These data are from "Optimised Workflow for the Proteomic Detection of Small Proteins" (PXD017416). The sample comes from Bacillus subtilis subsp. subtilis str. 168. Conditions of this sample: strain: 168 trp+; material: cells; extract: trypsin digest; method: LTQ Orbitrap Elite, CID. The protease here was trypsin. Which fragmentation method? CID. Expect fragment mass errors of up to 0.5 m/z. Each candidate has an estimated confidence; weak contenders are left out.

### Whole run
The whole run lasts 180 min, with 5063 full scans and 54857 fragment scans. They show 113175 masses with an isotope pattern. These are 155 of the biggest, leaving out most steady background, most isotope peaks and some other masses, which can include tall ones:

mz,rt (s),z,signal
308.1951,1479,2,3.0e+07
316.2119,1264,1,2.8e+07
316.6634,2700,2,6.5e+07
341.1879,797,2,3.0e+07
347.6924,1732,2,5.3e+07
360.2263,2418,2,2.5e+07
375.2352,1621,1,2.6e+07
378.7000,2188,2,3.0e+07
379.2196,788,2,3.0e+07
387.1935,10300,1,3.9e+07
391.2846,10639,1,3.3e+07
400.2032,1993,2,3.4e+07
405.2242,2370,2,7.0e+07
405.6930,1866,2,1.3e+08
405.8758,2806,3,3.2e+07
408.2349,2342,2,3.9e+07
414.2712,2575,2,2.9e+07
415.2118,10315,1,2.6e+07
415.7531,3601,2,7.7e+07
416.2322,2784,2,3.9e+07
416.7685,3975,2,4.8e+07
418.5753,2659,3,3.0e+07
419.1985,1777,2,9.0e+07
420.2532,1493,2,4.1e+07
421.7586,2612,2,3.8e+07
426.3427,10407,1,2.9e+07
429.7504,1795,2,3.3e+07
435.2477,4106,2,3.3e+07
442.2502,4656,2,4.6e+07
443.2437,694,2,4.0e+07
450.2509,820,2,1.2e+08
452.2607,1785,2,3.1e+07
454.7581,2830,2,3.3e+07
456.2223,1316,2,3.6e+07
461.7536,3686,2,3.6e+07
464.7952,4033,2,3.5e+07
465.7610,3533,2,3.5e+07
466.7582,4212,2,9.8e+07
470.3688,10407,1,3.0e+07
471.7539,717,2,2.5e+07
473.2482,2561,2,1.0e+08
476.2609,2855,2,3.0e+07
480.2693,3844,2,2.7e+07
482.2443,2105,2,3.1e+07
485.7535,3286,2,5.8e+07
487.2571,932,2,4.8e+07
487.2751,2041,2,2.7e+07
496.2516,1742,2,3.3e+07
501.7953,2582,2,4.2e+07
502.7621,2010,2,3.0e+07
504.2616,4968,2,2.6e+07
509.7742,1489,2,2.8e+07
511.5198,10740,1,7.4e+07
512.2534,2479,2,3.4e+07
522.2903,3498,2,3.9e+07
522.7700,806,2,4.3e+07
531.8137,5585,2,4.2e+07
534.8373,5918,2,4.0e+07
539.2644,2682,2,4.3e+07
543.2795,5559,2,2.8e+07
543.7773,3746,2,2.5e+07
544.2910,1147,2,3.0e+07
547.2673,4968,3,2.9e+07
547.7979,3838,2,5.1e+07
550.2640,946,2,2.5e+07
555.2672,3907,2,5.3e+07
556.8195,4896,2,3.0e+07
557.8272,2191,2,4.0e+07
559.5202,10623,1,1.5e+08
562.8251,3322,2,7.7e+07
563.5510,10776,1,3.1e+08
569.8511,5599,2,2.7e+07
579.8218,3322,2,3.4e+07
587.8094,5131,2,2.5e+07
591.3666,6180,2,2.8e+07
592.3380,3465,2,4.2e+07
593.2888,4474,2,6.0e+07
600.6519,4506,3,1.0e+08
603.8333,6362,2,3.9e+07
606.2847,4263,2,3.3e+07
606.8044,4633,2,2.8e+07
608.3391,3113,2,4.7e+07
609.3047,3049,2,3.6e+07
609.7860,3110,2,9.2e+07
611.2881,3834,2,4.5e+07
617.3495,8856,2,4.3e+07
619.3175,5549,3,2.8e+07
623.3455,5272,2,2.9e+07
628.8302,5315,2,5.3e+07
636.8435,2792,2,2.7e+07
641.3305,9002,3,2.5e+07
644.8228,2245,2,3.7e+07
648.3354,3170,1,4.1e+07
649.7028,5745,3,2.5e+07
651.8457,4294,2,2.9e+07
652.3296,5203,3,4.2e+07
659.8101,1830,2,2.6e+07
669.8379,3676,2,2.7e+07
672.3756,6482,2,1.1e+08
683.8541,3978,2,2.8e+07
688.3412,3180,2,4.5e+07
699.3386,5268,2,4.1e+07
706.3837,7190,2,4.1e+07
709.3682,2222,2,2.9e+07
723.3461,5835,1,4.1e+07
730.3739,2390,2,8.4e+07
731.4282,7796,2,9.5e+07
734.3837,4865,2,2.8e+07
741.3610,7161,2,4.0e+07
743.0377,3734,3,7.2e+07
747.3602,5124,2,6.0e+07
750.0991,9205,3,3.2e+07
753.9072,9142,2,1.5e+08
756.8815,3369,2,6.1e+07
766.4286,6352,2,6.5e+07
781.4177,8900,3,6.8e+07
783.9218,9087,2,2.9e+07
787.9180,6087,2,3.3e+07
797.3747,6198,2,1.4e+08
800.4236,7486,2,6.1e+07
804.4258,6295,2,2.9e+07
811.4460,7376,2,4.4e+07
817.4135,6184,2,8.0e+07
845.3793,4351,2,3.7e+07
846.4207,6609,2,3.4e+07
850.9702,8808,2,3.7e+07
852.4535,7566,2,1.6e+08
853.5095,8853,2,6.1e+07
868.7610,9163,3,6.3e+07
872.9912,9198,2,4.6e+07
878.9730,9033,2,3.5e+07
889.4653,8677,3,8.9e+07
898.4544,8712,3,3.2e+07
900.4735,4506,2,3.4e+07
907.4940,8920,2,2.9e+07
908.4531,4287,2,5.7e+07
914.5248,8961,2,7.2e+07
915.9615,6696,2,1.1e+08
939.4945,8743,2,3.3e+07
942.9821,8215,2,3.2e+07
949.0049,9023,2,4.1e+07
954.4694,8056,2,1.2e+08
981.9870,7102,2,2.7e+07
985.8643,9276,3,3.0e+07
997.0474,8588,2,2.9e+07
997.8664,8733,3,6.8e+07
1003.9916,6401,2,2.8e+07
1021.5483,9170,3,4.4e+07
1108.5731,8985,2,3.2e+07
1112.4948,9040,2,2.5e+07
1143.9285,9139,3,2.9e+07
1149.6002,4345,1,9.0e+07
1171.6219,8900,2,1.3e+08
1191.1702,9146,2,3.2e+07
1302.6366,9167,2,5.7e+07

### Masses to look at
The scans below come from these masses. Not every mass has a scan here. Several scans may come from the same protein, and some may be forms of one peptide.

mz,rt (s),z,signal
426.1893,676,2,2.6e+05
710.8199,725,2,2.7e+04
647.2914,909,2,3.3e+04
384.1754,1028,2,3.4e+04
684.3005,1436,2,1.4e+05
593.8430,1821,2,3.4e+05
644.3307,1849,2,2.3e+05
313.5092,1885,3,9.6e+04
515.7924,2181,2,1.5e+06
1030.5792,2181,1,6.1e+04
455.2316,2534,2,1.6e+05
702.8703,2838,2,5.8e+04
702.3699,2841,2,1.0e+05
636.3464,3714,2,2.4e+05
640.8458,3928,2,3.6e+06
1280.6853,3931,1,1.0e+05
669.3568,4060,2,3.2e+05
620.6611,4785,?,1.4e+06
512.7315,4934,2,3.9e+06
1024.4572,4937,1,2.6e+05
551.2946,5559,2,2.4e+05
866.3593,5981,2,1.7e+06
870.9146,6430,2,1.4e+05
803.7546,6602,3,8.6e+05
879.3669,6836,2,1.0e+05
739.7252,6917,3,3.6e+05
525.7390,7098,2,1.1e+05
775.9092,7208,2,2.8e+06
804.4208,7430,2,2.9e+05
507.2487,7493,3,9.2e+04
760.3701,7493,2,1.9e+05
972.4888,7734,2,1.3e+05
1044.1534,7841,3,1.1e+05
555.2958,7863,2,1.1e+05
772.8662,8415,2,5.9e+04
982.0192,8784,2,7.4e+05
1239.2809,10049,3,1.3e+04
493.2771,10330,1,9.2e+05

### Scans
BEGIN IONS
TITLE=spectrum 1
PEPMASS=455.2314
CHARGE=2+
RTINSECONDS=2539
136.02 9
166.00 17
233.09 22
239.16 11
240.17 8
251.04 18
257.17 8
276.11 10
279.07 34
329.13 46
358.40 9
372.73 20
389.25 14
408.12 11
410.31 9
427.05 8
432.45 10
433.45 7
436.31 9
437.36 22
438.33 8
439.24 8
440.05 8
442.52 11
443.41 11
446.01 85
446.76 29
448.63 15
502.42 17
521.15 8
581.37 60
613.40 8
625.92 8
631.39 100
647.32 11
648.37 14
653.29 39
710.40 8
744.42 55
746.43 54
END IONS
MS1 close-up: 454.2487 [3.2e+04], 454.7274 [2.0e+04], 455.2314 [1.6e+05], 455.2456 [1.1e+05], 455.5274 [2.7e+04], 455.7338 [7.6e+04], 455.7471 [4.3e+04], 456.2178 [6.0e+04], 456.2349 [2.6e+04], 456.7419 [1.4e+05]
Possible peptides:
1. YDELIEK (0.99)
Source protein: PTS system mannitol-specific EIICB component (mtlA, P42956)
Ions assigned: 251.04 a2, 276.11 y2, 279.07 b2, 389.25 y3, 408.12 b3, 446.01 prec-H2O(2+), 502.42 y4, 521.15 b4, 613.40 y5-H2O, 631.39 y5, 746.43 y6

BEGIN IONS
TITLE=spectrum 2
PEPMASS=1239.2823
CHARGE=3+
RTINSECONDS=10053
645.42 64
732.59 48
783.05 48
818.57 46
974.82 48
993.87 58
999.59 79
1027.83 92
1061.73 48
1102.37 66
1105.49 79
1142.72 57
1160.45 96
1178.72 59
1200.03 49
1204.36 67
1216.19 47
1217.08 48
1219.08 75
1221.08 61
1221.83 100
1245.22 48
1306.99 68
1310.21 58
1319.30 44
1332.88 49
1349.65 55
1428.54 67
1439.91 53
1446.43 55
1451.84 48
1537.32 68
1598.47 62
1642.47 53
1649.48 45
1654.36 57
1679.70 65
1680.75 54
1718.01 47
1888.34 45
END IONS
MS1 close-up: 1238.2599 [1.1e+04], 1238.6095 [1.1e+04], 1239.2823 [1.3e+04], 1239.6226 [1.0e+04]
Possible peptides: no peptide assigned

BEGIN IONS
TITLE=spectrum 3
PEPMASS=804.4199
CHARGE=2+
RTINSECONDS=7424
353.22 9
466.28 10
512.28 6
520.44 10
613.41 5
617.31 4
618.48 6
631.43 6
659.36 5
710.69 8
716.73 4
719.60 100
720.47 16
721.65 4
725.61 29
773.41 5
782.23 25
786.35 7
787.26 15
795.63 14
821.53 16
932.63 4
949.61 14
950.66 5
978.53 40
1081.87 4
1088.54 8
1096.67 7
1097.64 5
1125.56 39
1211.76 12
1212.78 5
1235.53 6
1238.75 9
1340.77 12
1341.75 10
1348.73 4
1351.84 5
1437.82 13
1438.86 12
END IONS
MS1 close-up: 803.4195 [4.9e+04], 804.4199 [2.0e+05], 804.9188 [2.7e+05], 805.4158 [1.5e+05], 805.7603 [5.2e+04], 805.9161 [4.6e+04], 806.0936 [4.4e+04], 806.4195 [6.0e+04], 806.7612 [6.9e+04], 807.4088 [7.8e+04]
Possible peptides:
1. [Carbamidomethyl]-LPEDFQTAEFLLK (0.90)
Source protein: Acetyl-coenzyme A carboxylase carboxyl transferase subunit beta (accD, C0SP93)
Ions assigned: 512.28 b4, 520.44 y4, 659.36 b5, 710.69 y12-H2O(2+), 719.60 y12(2+), 720.47 y6, 721.65 y6 13C, 795.63 prec-H2O(2+), 821.53 y7, 932.63 y8-NH3, 949.61 y8, 950.66 y8 13C, 1088.54 b9, 1096.67 y9, 1097.64 y9 13C, 1211.76 y10, 1212.78 y10 13C, 1235.53 b10, 1340.77 y11, 1341.75 y11 13C, 1348.73 b11, 1437.82 y12, 1438.86 y12 13C

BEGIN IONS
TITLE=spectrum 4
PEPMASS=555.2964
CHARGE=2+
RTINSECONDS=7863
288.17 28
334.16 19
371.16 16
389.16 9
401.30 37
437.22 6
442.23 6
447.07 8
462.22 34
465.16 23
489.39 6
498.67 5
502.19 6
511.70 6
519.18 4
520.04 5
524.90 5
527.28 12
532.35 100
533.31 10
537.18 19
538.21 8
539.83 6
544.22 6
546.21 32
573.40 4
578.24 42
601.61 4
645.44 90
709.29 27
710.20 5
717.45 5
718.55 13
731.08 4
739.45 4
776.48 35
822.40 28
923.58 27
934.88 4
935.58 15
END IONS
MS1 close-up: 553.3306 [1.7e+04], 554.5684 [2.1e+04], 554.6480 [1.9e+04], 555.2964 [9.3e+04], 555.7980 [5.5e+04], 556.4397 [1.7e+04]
Possible peptides:
1. ADFMLMILR (0.99)
Source protein: Coproheme decarboxylase (chdC, P39645)
Ions assigned: 288.17 y2, 334.16 b3, 401.30 y3, 437.22 a4, 462.22 y7(2+), 465.16 b4, 520.04 y8(2+), 532.35 y4, 533.31 y4 13C, 546.21 prec-H2O(2+), 578.24 b5, 645.44 y5, 709.29 b6, 710.20 b6 13C, 776.48 y6, 822.40 b7, 923.58 y7, 935.58 b8

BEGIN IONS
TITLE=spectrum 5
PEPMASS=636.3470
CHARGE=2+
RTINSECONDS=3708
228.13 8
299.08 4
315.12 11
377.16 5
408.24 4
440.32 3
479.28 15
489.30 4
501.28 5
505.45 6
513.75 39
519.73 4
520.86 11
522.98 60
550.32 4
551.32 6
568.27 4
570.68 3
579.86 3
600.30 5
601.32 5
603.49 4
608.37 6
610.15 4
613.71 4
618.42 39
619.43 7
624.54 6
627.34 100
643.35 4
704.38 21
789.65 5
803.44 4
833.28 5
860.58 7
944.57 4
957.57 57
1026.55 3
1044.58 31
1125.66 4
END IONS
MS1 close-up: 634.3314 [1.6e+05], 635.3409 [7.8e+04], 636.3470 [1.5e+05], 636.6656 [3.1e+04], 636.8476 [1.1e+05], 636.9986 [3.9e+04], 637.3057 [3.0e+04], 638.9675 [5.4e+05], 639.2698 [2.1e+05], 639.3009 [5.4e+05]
Possible peptides:
1. INSPGVTDEVLK (0.50)
2. LNSPGVTDEVLK (0.50)
I/L variants: identical fragment masses.
Source protein: Uncharacterized protein YqiK (yqiK, P54527)
Ions assigned under the best match: 228.13 b2, 315.12 b3, 479.28 y9(2+), 513.75 y10-H2O(2+), 522.98 y10(2+), 550.32 b6-H2O, 551.32 b6-NH3, 568.27 b6, 579.86 y11(2+), 627.34 prec-H2O(2+), 704.38 y6, 803.44 y7, 860.58 y8, 957.57 y9, 1026.55 y10-H2O, 1044.58 y10, 1125.66 b11

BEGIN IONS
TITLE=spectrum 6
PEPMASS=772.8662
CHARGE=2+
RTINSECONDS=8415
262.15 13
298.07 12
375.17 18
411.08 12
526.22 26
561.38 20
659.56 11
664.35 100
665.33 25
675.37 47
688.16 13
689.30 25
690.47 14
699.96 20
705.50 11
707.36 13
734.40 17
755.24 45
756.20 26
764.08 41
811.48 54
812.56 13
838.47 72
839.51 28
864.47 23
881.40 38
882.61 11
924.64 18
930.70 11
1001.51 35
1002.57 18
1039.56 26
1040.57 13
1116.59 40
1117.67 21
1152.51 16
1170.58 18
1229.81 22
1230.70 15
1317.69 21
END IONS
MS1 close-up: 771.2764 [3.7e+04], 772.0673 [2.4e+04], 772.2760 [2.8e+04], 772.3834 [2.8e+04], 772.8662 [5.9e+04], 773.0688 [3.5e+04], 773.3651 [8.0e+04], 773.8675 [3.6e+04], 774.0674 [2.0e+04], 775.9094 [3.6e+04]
Possible peptides:
1. EWLDYYNWLSR (0.90)
Source protein: Putative HTH-type transcriptional regulator YvaV (yvaV, C0SPB8)
Ions assigned: 262.15 y2, 298.07 b2-H2O, 375.17 y3, 526.22 b4-H2O, 561.38 y4, 675.37 y5, 689.30 b5-H2O, 690.47 b5-H2O 13C, 707.36 b5, 764.08 prec-H2O(2+), 838.47 y6, 839.51 y6 13C, 1001.51 y7, 1002.57 y7 13C, 1116.59 y8, 1117.67 y8 13C, 1152.51 b8-H2O, 1170.58 b8

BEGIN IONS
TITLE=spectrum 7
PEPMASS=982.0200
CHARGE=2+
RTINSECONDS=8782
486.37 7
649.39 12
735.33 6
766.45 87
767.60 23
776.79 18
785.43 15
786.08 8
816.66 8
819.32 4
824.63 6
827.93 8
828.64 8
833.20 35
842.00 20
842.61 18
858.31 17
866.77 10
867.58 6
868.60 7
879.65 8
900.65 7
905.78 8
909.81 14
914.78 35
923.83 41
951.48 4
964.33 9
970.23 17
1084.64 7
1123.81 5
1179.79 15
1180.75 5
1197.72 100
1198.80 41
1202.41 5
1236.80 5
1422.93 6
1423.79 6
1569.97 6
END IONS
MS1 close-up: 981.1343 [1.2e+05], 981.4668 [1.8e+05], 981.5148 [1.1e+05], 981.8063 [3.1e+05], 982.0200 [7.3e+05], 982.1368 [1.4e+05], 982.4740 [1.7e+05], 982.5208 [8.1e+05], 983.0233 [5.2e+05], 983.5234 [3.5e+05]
Possible peptides:
1. FVGNHLSLDTLPQFLYV (0.90)
Source protein: Coproheme decarboxylase (chdC, P39645)
Ions assigned: 766.45 y6, 767.60 y6 13C, 785.43 b14(2+), 833.20 b15-H2O(2+), 842.00 b15(2+), 868.60 b8, 879.65 y7, 914.78 b16-H2O(2+), 923.83 b16(2+), 1084.64 b10, 1179.79 b11-H2O, 1197.72 b11, 1198.80 b11 13C, 1422.93 b13, 1423.79 b13 13C, 1569.97 b14

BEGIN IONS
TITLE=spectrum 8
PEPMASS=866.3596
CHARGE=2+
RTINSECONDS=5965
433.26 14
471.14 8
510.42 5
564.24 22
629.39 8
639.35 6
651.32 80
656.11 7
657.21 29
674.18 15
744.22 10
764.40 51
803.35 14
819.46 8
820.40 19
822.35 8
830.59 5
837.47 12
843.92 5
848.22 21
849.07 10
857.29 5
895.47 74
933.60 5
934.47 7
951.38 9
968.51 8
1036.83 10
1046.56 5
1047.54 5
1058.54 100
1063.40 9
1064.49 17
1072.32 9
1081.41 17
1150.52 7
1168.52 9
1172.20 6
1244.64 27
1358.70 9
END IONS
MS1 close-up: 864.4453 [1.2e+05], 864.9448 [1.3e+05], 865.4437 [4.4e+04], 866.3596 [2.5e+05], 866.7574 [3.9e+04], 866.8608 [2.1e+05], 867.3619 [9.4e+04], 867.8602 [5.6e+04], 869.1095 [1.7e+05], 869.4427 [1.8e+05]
Possible peptides:
1. SGNDNWYMLSMEER (0.99)
Source protein: Coproheme decarboxylase (chdC, P39645)
Ions assigned: 433.26 y3, 471.14 b5-NH3, 564.24 y4, 651.32 y5, 657.21 b6-NH3, 674.18 b6, 764.40 y6, 820.40 b7-NH3, 837.47 b7, 857.29 prec-H2O(2+), 895.47 y7, 951.38 b8-NH3, 968.51 b8, 1058.54 y8, 1063.40 b9-H2O, 1064.49 b9-NH3, 1081.41 b9, 1150.52 b10-H2O, 1168.52 b10, 1244.64 y9, 1358.70 y10

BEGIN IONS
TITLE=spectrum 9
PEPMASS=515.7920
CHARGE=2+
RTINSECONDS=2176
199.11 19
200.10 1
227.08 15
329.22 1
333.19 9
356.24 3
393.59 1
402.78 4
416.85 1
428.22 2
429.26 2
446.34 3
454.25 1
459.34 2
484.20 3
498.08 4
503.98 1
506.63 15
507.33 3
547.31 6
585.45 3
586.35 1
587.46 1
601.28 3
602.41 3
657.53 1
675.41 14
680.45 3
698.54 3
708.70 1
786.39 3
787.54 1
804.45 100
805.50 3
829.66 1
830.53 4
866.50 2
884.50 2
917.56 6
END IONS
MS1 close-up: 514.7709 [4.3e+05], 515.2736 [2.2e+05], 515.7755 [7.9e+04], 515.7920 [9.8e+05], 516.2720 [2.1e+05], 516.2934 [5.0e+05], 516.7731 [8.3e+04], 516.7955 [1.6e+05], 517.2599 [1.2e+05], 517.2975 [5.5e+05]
Possible peptides:
1. IIEQTIGEK (0.99)
Source protein: Acetyl-coenzyme A carboxylase carboxyl transferase subunit beta (accD, C0SP93)
Ions assigned: 199.11 a2, 227.08 b2, 333.19 y3, 356.24 b3, 402.78 y7(2+), 428.22 y4-H2O, 446.34 y4, 459.34 y8(2+), 484.20 b4, 506.63 prec-H2O(2+), 547.31 y5, 585.45 b5, 586.35 b5 13C, 675.41 y6, 680.45 b6-H2O, 698.54 b6, 786.39 y7-H2O, 787.54 y7-H2O 13C, 804.45 y7, 805.50 y7 13C, 866.50 b8-H2O, 884.50 b8, 917.56 y8

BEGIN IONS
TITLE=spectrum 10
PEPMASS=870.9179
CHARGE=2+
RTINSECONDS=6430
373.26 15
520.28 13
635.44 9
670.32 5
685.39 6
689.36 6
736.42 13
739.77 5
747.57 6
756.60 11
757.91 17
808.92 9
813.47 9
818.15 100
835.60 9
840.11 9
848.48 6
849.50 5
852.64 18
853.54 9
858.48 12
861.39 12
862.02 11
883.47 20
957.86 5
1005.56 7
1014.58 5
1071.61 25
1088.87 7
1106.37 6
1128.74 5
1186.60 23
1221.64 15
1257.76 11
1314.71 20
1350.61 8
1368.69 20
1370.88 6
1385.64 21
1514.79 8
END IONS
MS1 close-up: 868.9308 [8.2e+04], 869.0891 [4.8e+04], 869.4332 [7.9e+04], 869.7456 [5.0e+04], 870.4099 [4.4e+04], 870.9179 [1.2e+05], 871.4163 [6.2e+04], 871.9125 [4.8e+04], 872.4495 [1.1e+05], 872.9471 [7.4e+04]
Possible peptides:
1. LIEAGADGMFTDFPEK (0.90)
Source protein: Uncharacterized protein YqiK (yqiK, P54527)
Ions assigned: 373.26 y3, 520.28 y4, 635.44 y5, 670.32 b7, 736.42 y6, 757.91 y14(2+), 858.48 b9, 862.02 prec-H2O(2+), 883.47 y7, 1005.56 b10, 1014.58 y8, 1071.61 y9, 1186.60 y10, 1221.64 b12, 1257.76 y11, 1314.71 y12, 1350.61 b13-H2O, 1368.69 b13, 1385.64 y13, 1514.79 y14

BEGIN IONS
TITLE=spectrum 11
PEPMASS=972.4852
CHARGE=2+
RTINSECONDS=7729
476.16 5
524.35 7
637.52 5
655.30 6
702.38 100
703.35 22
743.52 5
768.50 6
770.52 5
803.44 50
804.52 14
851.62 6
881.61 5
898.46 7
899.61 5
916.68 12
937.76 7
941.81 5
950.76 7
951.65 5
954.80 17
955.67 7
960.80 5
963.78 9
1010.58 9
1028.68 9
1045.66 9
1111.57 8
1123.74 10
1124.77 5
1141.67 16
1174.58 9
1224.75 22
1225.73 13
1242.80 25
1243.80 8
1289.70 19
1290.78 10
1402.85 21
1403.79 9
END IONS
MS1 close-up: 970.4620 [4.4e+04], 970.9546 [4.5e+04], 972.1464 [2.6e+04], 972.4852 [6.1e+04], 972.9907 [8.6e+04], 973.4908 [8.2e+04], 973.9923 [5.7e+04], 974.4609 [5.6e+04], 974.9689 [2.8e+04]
Possible peptides:
1. ELLSVLDEELTPEAEEK (0.99)
Source protein: Putative HTH-type transcriptional regulator YvaV (yvaV, C0SPB8)
Ions assigned: 476.16 y4, 524.35 b5-H2O, 637.52 b6-H2O, 655.30 b6, 702.38 y6, 703.35 y6 13C, 770.52 b7, 803.44 y7, 804.52 y7 13C, 851.62 y15(2+), 881.61 b8-H2O, 898.46 y8-H2O, 916.68 y8, 963.78 prec-H2O(2+), 1010.58 b9-H2O, 1028.68 b9, 1045.66 y9, 1123.74 b10-H2O, 1124.77 b10-H2O 13C, 1141.67 b10, 1174.58 y10, 1224.75 b11-H2O, 1225.73 b11-H2O 13C, 1242.80 b11, 1243.80 b11 13C, 1289.70 y11, 1290.78 y11 13C, 1402.85 y12, 1403.79 y12 13C

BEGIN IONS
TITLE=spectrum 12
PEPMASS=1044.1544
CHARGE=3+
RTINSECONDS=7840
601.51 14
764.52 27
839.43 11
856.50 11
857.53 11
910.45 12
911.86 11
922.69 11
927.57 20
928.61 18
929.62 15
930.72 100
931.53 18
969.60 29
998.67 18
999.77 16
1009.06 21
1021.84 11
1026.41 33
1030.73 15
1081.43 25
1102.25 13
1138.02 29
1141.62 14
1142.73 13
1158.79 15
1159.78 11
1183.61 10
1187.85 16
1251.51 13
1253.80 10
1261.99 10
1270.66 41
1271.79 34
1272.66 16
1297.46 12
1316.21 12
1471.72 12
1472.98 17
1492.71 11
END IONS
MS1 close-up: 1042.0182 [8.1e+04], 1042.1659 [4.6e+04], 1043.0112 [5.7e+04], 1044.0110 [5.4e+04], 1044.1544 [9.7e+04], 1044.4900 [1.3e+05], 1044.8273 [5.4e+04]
Possible peptides:
1. NTEGVQQVIDGEPQMGGEDFAYYLQNVK at M+1 (0.55)
2. NTEGVQQVIDGEPQ[Deamidated]MGGEDFAYYLQNVK (0.15)
3. NTEGVQQVIDGEPQMGGEDFAYYLQN[Deamidated]VK (0.10)
Source protein: Putative amidohydrolase YhaA (yhaA, O07598), if the peptide is right
Ions assigned under the best match: 601.51 y5, 764.52 y6, 839.43 b8-NH3, 856.50 b8, 927.57 y7, 930.72 y16(2+), 969.60 b9, 998.67 y8, 1081.43 y19(2+), 1102.25 b21(2+), 1138.02 y20(2+), 1141.62 b11, 1183.61 b22(2+), 1251.51 y22(2+), 1270.66 b12, 1271.79 b12 13C

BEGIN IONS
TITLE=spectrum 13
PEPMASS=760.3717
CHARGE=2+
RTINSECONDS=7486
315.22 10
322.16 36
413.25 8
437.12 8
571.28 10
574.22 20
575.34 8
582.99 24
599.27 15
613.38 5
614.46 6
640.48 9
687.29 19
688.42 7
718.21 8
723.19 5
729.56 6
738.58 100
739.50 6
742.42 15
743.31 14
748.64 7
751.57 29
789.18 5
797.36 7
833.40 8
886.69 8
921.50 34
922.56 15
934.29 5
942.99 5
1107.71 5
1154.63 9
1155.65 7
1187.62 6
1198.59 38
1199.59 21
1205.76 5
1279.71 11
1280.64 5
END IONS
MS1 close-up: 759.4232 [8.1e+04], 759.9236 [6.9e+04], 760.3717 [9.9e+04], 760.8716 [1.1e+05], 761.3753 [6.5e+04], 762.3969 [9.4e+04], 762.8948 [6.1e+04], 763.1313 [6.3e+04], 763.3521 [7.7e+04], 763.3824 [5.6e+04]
Possible peptides:
1. [Delta:H(2)C(2)]-TLDGWYALHDFR (0.90)
Source protein: Coproheme decarboxylase (chdC, P39645)
Ions assigned: 322.16 y2, 413.25 b4, 437.12 y3, 571.28 a5, 574.22 y4, 575.34 y4 13C, 582.99 y9(2+), 599.27 b5, 640.48 y10(2+), 687.29 y5, 688.42 y5 13C, 751.57 prec-H2O(2+), 833.40 b7, 921.50 y7, 922.56 y7 13C, 1198.59 b10, 1199.59 b10 13C, 1279.71 y10, 1280.64 y10 13C

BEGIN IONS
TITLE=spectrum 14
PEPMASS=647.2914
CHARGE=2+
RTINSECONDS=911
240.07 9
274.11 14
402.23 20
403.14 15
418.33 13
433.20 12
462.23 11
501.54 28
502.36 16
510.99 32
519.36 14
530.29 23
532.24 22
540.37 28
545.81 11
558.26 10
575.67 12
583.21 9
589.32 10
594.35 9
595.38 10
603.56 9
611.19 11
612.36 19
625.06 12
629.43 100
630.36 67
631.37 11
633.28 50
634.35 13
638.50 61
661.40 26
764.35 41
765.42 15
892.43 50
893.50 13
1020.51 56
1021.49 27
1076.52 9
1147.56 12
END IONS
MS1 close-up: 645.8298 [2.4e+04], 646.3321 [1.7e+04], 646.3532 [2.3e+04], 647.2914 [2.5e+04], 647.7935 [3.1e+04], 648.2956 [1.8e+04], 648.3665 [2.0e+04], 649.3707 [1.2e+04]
Possible peptides:
1. [Carbamidomethyl]-SEQQMTNEAAK (0.45)
2. SE[Carbamidomethyl]QQMTNEAAK (0.25)
The fragments leave the site open.
Source protein: Coproheme decarboxylase (chdC, P39645), if the peptide is right
Ions assigned under the best match: 274.11 b2, 402.23 b3, 418.33 y4, 510.99 y9(2+), 530.29 b4, 532.24 y5, 633.28 y6, 634.35 y6 13C, 638.50 prec-H2O(2+), 661.40 b5, 764.35 y7, 765.42 y7 13C, 892.43 y8, 893.50 y8 13C, 1020.51 y9, 1021.49 y9 13C, 1076.52 b9, 1147.56 b10

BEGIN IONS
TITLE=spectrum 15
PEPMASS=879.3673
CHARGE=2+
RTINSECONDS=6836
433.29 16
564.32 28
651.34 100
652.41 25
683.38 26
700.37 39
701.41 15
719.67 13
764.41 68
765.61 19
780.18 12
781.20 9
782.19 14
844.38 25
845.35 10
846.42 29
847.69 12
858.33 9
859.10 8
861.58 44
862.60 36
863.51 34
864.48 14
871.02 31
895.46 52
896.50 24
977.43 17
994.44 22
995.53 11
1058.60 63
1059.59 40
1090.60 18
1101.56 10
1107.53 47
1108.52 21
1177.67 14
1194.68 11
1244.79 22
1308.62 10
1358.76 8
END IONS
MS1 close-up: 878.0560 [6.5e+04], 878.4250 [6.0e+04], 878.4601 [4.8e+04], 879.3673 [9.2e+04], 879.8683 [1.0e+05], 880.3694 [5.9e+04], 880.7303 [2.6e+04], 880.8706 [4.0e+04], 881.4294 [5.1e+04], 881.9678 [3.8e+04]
Against scan 8, the neutral mass is about 26.02 Da heavier. The peaks in common include that scan's y3, y4, y5, y6, y7, y8 and y10. Moved by the same mass: that scan's b6 to 700.37, b8 to 994.44, b9 to 1107.53, b10 to 1194.68.
Possible peptides:
1. [Delta:H(2)C(2)]-SGNDNWYMLSMEER (0.70)
Source protein: Coproheme decarboxylase (chdC, P39645), if the peptide is right
Ions assigned: 433.29 y3, 564.32 y4, 651.34 y5, 652.41 y5 13C, 683.38 b6-NH3, 700.37 b6, 701.41 b6 13C, 764.41 y6, 846.42 b7-NH3, 895.46 y7, 896.50 y7 13C, 977.43 b8-NH3, 994.44 b8, 995.53 b8 13C, 1058.60 y8, 1059.59 y8 13C, 1090.60 b9-NH3, 1107.53 b9, 1108.52 b9 13C, 1194.68 b10, 1308.62 b11-NH3, 1358.76 y10

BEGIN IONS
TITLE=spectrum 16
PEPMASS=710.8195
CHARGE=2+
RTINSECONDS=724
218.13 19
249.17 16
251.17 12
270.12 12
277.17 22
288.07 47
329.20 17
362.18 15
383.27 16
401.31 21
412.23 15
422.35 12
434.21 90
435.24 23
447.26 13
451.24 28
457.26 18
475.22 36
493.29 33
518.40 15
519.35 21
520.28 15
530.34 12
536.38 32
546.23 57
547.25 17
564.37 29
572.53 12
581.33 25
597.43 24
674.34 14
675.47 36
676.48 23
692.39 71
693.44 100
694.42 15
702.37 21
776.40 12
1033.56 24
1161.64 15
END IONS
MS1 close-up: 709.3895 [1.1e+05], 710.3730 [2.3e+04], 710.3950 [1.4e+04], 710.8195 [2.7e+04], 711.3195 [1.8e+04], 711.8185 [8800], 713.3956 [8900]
Possible peptides:
1. MQQQEQQQGGMK (0.90)
Source protein: PTS system mannitol-specific EIICB component (mtlA, P42956)
Ions assigned: 581.33 y10(2+), 776.40 y7, 1033.56 y9, 1161.64 y10

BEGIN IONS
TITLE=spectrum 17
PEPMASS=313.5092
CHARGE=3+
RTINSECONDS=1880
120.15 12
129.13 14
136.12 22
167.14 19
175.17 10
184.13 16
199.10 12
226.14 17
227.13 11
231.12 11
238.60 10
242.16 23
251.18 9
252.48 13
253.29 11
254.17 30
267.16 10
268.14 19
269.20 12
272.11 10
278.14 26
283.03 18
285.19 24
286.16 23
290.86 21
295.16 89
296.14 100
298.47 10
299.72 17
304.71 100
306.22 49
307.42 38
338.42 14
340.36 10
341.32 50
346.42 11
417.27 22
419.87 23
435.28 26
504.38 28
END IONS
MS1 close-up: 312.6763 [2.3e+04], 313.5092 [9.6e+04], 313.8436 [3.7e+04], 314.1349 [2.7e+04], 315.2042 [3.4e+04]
Possible peptides:
1. KLVYEMR (0.80)
Source protein: Coproheme decarboxylase (chdC, P39645), if the peptide is right
Ions assigned: 136.12 immonium Y, 175.17 y1, 242.16 b2, 299.72 y4(2+), 306.22 y2, 341.32 b3, 417.27 y3-H2O, 435.28 y3, 504.38 b4

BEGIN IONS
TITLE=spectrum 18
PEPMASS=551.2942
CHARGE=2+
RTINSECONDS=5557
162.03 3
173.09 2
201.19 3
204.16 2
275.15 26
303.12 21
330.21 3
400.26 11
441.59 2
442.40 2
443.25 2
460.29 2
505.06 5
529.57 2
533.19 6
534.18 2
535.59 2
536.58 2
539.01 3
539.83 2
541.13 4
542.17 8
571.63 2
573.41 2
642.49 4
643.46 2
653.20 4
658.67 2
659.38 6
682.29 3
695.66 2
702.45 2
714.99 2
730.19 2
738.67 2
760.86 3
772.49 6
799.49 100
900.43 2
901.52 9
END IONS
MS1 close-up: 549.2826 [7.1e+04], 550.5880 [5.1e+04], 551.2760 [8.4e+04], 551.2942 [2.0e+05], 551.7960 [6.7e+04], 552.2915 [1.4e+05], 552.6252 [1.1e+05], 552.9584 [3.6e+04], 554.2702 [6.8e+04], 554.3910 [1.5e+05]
Possible peptides:
1. [Delta:H(2)C(2)]-LYPELPESK (0.85)
Source protein: Coproheme decarboxylase (chdC, P39645)
Ions assigned: 275.15 a2, 303.12 b2, 400.26 b3, 460.29 y4, 542.17 prec-H2O(2+), 642.49 b5, 643.46 b5 13C, 702.45 y6, 799.49 y7

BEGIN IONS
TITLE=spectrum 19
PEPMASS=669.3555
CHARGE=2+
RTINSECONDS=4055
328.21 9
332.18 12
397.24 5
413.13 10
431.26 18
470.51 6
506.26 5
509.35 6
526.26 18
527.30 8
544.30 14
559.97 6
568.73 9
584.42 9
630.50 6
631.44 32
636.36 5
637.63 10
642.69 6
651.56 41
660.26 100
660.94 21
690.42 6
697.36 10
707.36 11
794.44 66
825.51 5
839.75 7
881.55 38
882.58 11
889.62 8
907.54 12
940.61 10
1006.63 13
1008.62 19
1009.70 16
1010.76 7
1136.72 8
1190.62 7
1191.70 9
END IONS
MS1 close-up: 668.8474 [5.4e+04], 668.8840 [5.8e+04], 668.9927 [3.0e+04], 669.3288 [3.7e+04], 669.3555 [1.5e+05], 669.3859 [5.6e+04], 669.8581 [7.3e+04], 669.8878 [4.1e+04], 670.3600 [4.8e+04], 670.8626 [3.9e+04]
Possible peptides:
1. [Carbamidomethyl]-GSQTLYSIVGQK (0.65)
Source protein: Coproheme decarboxylase (chdC, P39645), if the peptide is right
Ions assigned: 332.18 y3, 413.13 b4-H2O, 431.26 b4 or y4, 526.26 b5-H2O, 544.30 b5 or y5, 559.97 y10-H2O(2+), 568.73 y10(2+), 631.44 y6, 660.26 prec-H2O(2+), 690.42 b6-NH3, 707.36 b6, 794.44 y7 or b7, 907.54 y8 or b8, 1006.63 b9, 1008.62 y9, 1136.72 y10, 1191.70 b11

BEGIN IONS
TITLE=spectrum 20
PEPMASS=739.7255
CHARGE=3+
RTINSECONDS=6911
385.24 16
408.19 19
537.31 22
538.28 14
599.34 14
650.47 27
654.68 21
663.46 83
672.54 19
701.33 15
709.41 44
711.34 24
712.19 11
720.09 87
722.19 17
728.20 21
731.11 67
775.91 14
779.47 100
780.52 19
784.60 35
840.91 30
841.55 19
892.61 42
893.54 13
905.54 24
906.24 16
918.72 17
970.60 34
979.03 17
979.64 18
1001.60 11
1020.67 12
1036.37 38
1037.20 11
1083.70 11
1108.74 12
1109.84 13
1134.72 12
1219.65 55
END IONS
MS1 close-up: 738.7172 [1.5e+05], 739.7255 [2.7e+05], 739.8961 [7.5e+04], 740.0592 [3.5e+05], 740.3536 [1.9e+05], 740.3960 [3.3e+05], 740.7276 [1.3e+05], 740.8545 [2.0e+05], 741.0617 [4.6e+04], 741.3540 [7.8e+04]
Possible peptides:
1. ILRPTMEELNQIELEFNK (0.99)
Source protein: Coproheme decarboxylase (chdC, P39645)
Ions assigned: 408.19 y3, 537.31 y4, 599.34 b10(2+), 650.47 y5, 663.46 b11(2+), 720.09 b12(2+), 779.47 y6, 780.52 y6 13C, 784.60 b13(2+), 840.91 b14(2+), 841.55 b7, 892.61 y7, 893.54 y7 13C, 905.54 b15(2+), 970.60 b8, 979.03 b16(2+), 1020.67 y8, 1036.37 b17(2+), 1083.70 b9, 1134.72 y9

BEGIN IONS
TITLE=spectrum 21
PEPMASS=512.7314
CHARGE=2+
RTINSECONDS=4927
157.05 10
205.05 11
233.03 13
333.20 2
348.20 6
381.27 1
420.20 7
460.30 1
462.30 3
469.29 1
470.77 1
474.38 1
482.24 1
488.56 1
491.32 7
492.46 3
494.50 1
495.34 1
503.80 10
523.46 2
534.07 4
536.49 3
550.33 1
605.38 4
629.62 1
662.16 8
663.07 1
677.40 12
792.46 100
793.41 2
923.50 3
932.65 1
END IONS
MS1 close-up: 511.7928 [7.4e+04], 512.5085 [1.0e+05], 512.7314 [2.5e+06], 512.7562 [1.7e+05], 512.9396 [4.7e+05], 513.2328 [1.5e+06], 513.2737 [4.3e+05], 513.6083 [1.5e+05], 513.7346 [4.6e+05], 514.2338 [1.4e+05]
Possible peptides:
1. TMDWASWK (0.99)
Source protein: Coproheme decarboxylase (chdC, P39645)
Ions assigned: 205.05 a2, 233.03 b2, 333.20 y2, 348.20 b3, 420.20 y3, 462.30 y7(2+), 491.32 y4, 492.46 y4 13C, 503.80 prec-H2O(2+), 605.38 b5, 677.40 y5, 792.46 y6, 793.41 y6 13C, 923.50 y7

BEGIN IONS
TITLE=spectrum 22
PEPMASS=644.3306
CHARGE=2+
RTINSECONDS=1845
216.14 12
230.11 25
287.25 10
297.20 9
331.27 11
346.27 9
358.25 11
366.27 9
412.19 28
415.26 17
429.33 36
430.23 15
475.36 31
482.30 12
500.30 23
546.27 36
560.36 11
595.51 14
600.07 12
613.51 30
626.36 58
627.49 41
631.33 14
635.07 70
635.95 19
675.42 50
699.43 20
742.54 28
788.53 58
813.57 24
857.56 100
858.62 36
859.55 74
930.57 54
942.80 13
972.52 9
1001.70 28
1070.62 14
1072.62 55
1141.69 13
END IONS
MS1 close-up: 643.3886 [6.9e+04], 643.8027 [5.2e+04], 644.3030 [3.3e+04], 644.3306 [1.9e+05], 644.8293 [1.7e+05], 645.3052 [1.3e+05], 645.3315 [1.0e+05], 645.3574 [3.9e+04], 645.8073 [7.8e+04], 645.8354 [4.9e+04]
Possible peptides:
1. SQAAAALEAEQAK (0.99)
Source protein: PTS system mannitol-specific EIICB component (mtlA, P42956)
Ions assigned: 216.14 b2, 287.25 b3, 346.27 y3, 358.25 b4, 412.19 b5-NH3, 429.33 b5, 475.36 y4, 482.30 b6-H2O, 500.30 b6, 546.27 y5, 595.51 b7-H2O, 613.51 b7, 635.07 prec-H2O(2+), 675.42 y6, 742.54 b8, 788.53 y7, 813.57 b9, 859.55 y8, 930.57 y9, 1001.70 y10, 1070.62 b11, 1072.62 y11, 1141.69 b12

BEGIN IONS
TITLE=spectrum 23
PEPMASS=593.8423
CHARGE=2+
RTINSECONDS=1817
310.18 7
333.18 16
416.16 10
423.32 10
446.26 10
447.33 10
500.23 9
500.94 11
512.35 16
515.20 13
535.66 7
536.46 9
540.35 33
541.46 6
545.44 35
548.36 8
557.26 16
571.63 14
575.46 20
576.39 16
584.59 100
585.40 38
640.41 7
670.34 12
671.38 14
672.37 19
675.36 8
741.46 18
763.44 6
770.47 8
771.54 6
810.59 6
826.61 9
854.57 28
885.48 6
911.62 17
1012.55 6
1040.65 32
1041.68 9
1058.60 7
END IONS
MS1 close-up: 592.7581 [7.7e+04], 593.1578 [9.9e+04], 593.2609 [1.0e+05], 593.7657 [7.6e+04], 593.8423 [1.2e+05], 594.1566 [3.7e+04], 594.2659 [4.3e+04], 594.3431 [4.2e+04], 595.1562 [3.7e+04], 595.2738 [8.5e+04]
Relative to scan 9, the neutral mass is about 156.10 Da heavier. The peaks in common include that scan's y3, y4 and y6. Moved by the same mass: that scan's b3 to 512.35 (b4 here), b4 to 640.41 (b5 here), b5 to 741.46 (b6 here), b6 to 854.57 (b7 here), b8 to 1040.65 (b9 here).
Possible peptides:
1. RIIEQTIGEK (0.99)
Source protein: Acetyl-coenzyme A carboxylase carboxyl transferase subunit beta (accD, C0SP93)
Ions assigned: 333.18 y3, 446.26 y4, 512.35 b4, 584.59 prec-H2O(2+), 640.41 b5, 675.36 y6, 741.46 b6, 854.57 b7, 911.62 b8, 1040.65 b9, 1041.68 b9 13C

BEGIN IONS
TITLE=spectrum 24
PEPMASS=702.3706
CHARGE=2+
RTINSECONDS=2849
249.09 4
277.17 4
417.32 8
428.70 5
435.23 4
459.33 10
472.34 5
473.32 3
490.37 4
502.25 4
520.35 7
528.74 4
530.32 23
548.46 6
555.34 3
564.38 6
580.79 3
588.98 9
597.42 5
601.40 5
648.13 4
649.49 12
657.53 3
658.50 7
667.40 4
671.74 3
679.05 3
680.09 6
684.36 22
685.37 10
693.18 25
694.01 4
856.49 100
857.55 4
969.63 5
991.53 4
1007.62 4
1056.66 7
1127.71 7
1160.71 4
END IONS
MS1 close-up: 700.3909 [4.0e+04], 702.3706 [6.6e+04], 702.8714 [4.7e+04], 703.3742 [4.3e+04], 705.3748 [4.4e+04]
Possible peptides:
1. YIASIPASGYHPK (0.95)
Source protein: Uncharacterized protein YqiK (yqiK, P54527)
Ions assigned: 277.17 b2, 417.32 b4-H2O, 435.23 b4, 530.32 b5-H2O, 548.46 b5, 564.38 y11(2+), 601.40 y5, 693.18 prec-H2O(2+), 856.49 y8, 857.55 y8 13C, 969.63 y9, 1056.66 y10, 1127.71 y11, 1160.71 b11

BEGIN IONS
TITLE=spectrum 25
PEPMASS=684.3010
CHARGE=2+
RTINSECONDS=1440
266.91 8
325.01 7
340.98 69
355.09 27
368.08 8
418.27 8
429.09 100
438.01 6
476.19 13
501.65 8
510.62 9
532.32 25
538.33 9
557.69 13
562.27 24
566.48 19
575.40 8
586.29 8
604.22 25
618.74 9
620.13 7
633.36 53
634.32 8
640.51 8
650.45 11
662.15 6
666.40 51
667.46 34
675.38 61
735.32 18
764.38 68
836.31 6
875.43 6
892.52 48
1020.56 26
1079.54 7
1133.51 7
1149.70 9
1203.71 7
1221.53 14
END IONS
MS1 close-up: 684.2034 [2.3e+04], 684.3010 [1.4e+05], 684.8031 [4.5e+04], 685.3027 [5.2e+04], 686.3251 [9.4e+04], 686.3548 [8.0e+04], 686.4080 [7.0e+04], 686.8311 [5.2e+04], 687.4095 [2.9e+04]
Possible peptides:
1. MSEQQMTNEAAK (0.99)
Source protein: Coproheme decarboxylase (chdC, P39645)
Ions assigned: 418.27 y4, 476.19 b4, 532.32 y5, 566.48 y10-H2O(2+), 575.40 y10(2+), 586.29 b5-H2O, 604.22 b5, 618.74 y11(2+), 633.36 y6, 634.32 y6 13C, 675.38 prec-H2O(2+), 735.32 b6, 764.38 y7, 836.31 b7, 875.43 y8-NH3, 892.52 y8, 1020.56 y9, 1079.54 b9, 1133.51 b10-NH3, 1149.70 y10, 1221.53 b11

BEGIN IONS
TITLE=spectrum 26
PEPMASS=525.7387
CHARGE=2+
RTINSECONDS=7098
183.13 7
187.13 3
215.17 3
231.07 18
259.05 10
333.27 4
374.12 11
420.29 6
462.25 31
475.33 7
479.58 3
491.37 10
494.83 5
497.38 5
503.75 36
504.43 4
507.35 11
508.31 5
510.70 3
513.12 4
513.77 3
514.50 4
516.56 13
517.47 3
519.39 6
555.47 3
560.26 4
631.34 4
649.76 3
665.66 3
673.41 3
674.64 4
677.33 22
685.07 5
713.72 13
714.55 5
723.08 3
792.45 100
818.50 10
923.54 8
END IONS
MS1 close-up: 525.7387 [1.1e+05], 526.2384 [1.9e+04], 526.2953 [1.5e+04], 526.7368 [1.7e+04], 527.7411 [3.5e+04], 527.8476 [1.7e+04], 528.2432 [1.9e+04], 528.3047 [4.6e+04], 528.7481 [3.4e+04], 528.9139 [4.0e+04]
Relative to scan 21, this peptide measures about 26.01 Da heavier. The peaks in common include scan 21's y2, y3, y4, y5, y6, y7 and y7(2+). Moved by the same mass: scan 21's b2 to 259.05, b3 to 374.12, b5 to 631.34.
Possible peptides:
1. [Delta:H(2)C(2)]-TMDWASWK (0.80)
Source protein: Coproheme decarboxylase (chdC, P39645), if the peptide is right
Ions assigned: 231.07 a2, 259.05 b2, 333.27 y2, 374.12 b3, 420.29 y3, 462.25 y7(2+), 491.37 y4, 516.56 prec-H2O(2+), 560.26 b4, 631.34 b5, 677.33 y5, 792.45 y6, 923.54 y7

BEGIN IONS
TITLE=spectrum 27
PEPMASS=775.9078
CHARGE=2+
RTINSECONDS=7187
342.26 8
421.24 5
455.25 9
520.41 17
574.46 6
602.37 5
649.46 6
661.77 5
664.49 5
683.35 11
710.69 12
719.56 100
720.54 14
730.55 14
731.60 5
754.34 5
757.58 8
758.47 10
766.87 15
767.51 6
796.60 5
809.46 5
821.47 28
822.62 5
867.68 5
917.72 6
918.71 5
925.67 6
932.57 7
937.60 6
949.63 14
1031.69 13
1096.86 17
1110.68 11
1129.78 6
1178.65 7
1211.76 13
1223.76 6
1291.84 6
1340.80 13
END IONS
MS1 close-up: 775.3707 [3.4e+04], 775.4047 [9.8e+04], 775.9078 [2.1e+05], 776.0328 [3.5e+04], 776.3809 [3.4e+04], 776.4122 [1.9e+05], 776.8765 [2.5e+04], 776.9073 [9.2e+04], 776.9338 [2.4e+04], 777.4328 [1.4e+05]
Relative to scan 3, the neutral mass is about 57.02 Da lighter. Shared peaks include scan 3's y4, y7, y8, y9, y10, y11 and y12(2+). Moved by the same mass: that scan's b4 to 455.25, b5 to 602.37, b9 to 1031.69, b10 to 1178.65, b11 to 1291.84.
Possible peptides:
1. LPEDFQTAEFLLK (0.99)
Source protein: Acetyl-coenzyme A carboxylase carboxyl transferase subunit beta (accD, C0SP93)
Ions assigned: 455.25 b4, 520.41 y4, 574.46 a5, 602.37 b5, 649.46 y5, 710.69 y12-H2O(2+), 719.56 y12(2+), 730.55 b6, 731.60 b6 13C, 766.87 prec-H2O(2+), 821.47 y7, 822.62 y7 13C, 932.57 y8-NH3, 949.63 y8, 1031.69 b9, 1096.86 y9, 1178.65 b10, 1211.76 y10, 1291.84 b11, 1340.80 y11

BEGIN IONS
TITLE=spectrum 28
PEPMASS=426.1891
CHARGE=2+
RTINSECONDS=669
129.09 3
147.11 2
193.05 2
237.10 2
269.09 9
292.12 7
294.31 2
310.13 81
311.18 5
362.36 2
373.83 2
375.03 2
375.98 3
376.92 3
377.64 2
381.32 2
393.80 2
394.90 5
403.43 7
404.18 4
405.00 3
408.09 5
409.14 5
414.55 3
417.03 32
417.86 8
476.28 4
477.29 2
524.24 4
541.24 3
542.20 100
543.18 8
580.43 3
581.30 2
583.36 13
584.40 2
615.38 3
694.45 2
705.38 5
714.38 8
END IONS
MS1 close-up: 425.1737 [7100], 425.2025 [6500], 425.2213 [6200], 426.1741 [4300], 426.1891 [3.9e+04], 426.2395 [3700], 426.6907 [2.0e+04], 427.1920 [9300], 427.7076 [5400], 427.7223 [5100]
Possible peptides: none found

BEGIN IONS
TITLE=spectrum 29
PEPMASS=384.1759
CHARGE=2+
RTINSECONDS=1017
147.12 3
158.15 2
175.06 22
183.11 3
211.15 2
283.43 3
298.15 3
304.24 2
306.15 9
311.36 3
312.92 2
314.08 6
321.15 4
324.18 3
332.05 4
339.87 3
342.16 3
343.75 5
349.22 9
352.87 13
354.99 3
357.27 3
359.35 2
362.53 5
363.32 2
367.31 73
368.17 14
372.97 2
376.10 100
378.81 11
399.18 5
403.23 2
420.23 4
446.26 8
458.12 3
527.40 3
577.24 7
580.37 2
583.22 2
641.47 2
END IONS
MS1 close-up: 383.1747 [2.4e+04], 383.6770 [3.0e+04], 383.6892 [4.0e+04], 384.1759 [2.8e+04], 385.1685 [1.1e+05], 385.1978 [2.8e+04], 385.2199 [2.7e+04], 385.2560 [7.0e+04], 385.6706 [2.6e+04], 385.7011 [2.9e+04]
Possible peptides: unassigned

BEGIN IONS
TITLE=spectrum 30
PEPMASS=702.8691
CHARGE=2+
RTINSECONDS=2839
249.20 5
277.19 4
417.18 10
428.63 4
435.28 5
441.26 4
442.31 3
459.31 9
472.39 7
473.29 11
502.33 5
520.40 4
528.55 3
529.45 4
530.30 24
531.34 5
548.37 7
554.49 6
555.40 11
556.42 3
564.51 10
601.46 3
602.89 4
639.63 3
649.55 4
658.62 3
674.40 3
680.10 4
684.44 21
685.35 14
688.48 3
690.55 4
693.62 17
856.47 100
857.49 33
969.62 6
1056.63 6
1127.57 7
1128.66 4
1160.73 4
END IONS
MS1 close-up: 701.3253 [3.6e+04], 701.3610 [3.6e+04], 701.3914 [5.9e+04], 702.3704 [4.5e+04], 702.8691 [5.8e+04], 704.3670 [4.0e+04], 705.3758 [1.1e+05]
Possible peptides:
1. YIASIPASGYHPK at M+1 (0.99)
Source protein: Uncharacterized protein YqiK (yqiK, P54527)
Ions assigned: 249.20 a2, 277.19 b2, 417.18 b4-H2O, 435.28 b4, 520.40 a5, 530.30 b5-H2O, 548.37 b5, 555.40 y11-H2O(2+), 564.51 y11(2+), 601.46 y5, 693.62 prec-H2O(2+), 856.47 y8, 857.49 y8 13C, 969.62 y9, 1056.63 y10, 1127.57 y11, 1128.66 y11 13C, 1160.73 b11

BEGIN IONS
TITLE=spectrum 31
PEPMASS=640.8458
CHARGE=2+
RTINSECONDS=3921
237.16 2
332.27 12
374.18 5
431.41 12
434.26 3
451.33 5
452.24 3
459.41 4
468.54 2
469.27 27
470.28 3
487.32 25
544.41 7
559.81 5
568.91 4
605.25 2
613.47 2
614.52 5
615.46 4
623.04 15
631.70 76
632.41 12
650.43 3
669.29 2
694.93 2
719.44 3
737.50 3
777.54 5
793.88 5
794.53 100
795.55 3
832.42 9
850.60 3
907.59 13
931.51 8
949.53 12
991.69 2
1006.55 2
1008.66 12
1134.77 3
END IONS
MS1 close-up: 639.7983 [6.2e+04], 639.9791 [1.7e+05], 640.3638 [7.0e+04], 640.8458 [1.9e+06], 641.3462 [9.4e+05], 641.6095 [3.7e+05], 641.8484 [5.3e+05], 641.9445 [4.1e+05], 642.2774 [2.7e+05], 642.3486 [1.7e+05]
Possible peptides:
1. GSQTLYSIVGQK (0.99)
Source protein: Coproheme decarboxylase (chdC, P39645)
Ions assigned: 332.27 y3, 374.18 b4, 431.41 y4, 459.41 a5, 469.27 b5-H2O, 487.32 b5, 544.41 y5, 568.91 y10(2+), 613.47 y6-H2O, 614.52 y6-NH3, 631.70 prec-H2O(2+), 650.43 b6, 719.44 b7-H2O, 737.50 b7, 777.54 y7-NH3, 794.53 y7, 795.55 y7 13C, 832.42 b8-H2O, 850.60 b8, 907.59 y8, 931.51 b9-H2O, 949.53 b9, 991.69 y9-NH3, 1006.55 b10, 1008.66 y9, 1134.77 b11

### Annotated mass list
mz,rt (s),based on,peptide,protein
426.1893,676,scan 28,not assigned,-
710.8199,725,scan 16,MQQQEQQQGGMK,mtlA
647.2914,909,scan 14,[Carbamidomethyl]-SEQQMTNEAAK (only a guess),"chdC, if the peptide is right"
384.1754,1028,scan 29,not assigned,-
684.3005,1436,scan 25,MSEQQMTNEAAK,chdC
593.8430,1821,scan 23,RIIEQTIGEK,accD
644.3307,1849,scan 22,SQAAAALEAEQAK,mtlA
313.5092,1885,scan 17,KLVYEMR (uncertain),"chdC, if the peptide is right"
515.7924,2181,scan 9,IIEQTIGEK,accD
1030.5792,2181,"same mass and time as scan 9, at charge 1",IIEQTIGEK,accD
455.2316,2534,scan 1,YDELIEK,mtlA
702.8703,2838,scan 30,YIASIPASGYHPK at M+1,yqiK
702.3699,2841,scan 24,YIASIPASGYHPK,yqiK
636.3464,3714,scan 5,INSPGVTDEVLK (I or L uncertain),yqiK
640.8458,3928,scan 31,GSQTLYSIVGQK,chdC
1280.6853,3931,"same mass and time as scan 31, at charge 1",GSQTLYSIVGQK,chdC
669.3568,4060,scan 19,[Carbamidomethyl]-GSQTLYSIVGQK (uncertain),"chdC, if the peptide is right"
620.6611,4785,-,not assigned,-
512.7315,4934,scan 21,TMDWASWK,chdC
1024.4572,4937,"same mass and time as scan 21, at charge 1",TMDWASWK,chdC
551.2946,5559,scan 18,[Delta:H(2)C(2)]-LYPELPESK,chdC
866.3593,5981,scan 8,SGNDNWYMLSMEER,chdC
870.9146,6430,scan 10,LIEAGADGMFTDFPEK,yqiK
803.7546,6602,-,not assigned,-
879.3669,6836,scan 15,[Delta:H(2)C(2)]-SGNDNWYMLSMEER (uncertain),"chdC, if the peptide is right"
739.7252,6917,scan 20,ILRPTMEELNQIELEFNK,chdC
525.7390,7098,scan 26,[Delta:H(2)C(2)]-TMDWASWK (uncertain),"chdC, if the peptide is right"
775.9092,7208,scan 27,LPEDFQTAEFLLK,accD
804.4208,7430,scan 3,[Carbamidomethyl]-LPEDFQTAEFLLK,accD
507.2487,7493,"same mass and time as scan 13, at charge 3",[Delta:H(2)C(2)]-TLDGWYALHDFR,chdC
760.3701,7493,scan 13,[Delta:H(2)C(2)]-TLDGWYALHDFR,chdC
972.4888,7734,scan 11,ELLSVLDEELTPEAEEK,yvaV
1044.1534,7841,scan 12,NTEGVQQVIDGEPQMGGEDFAYYLQNVK at M+1 (uncertain),"yhaA, if the peptide is right"
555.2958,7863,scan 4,ADFMLMILR,chdC
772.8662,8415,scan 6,EWLDYYNWLSR,yvaV
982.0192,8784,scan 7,FVGNHLSLDTLPQFLYV,chdC
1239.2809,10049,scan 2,not assigned,-
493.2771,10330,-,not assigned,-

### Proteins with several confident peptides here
- Scans 1, 16 and 22: 3 peptides of PTS system mannitol-specific EIICB component (mtlA, P42956). These scans cover residues 1-12, 365-377 and 469-475 of its 478 residues.
- Scans 3, 9, 23 and 27: 3 peptides of Acetyl-coenzyme A carboxylase carboxyl transferase subunit beta (accD, C0SP93). These scans cover residues 233-255 of its 290 residues.
- Scans 4, 7, 8, 13, 18, 20, 21, 25 and 31: 9 peptides of Coproheme decarboxylase (chdC, P39645). These scans cover residues 1-32, 62-97, 137-145, 157-170 and 238-254 of its 254 residues. Scans 14, 15, 17, 19 and 26 may belong here too.
- Scans 5, 10, 24 and 30: 3 peptides of Uncharacterized protein YqiK (yqiK, P54527). These scans cover residues 173-197 and 220-235 of its 243 residues.
- Scans 6 and 11: 2 peptides of Putative HTH-type transcriptional regulator YvaV (yvaV, C0SPB8). These scans cover residues 124-140 and 150-160 of its 177 residues.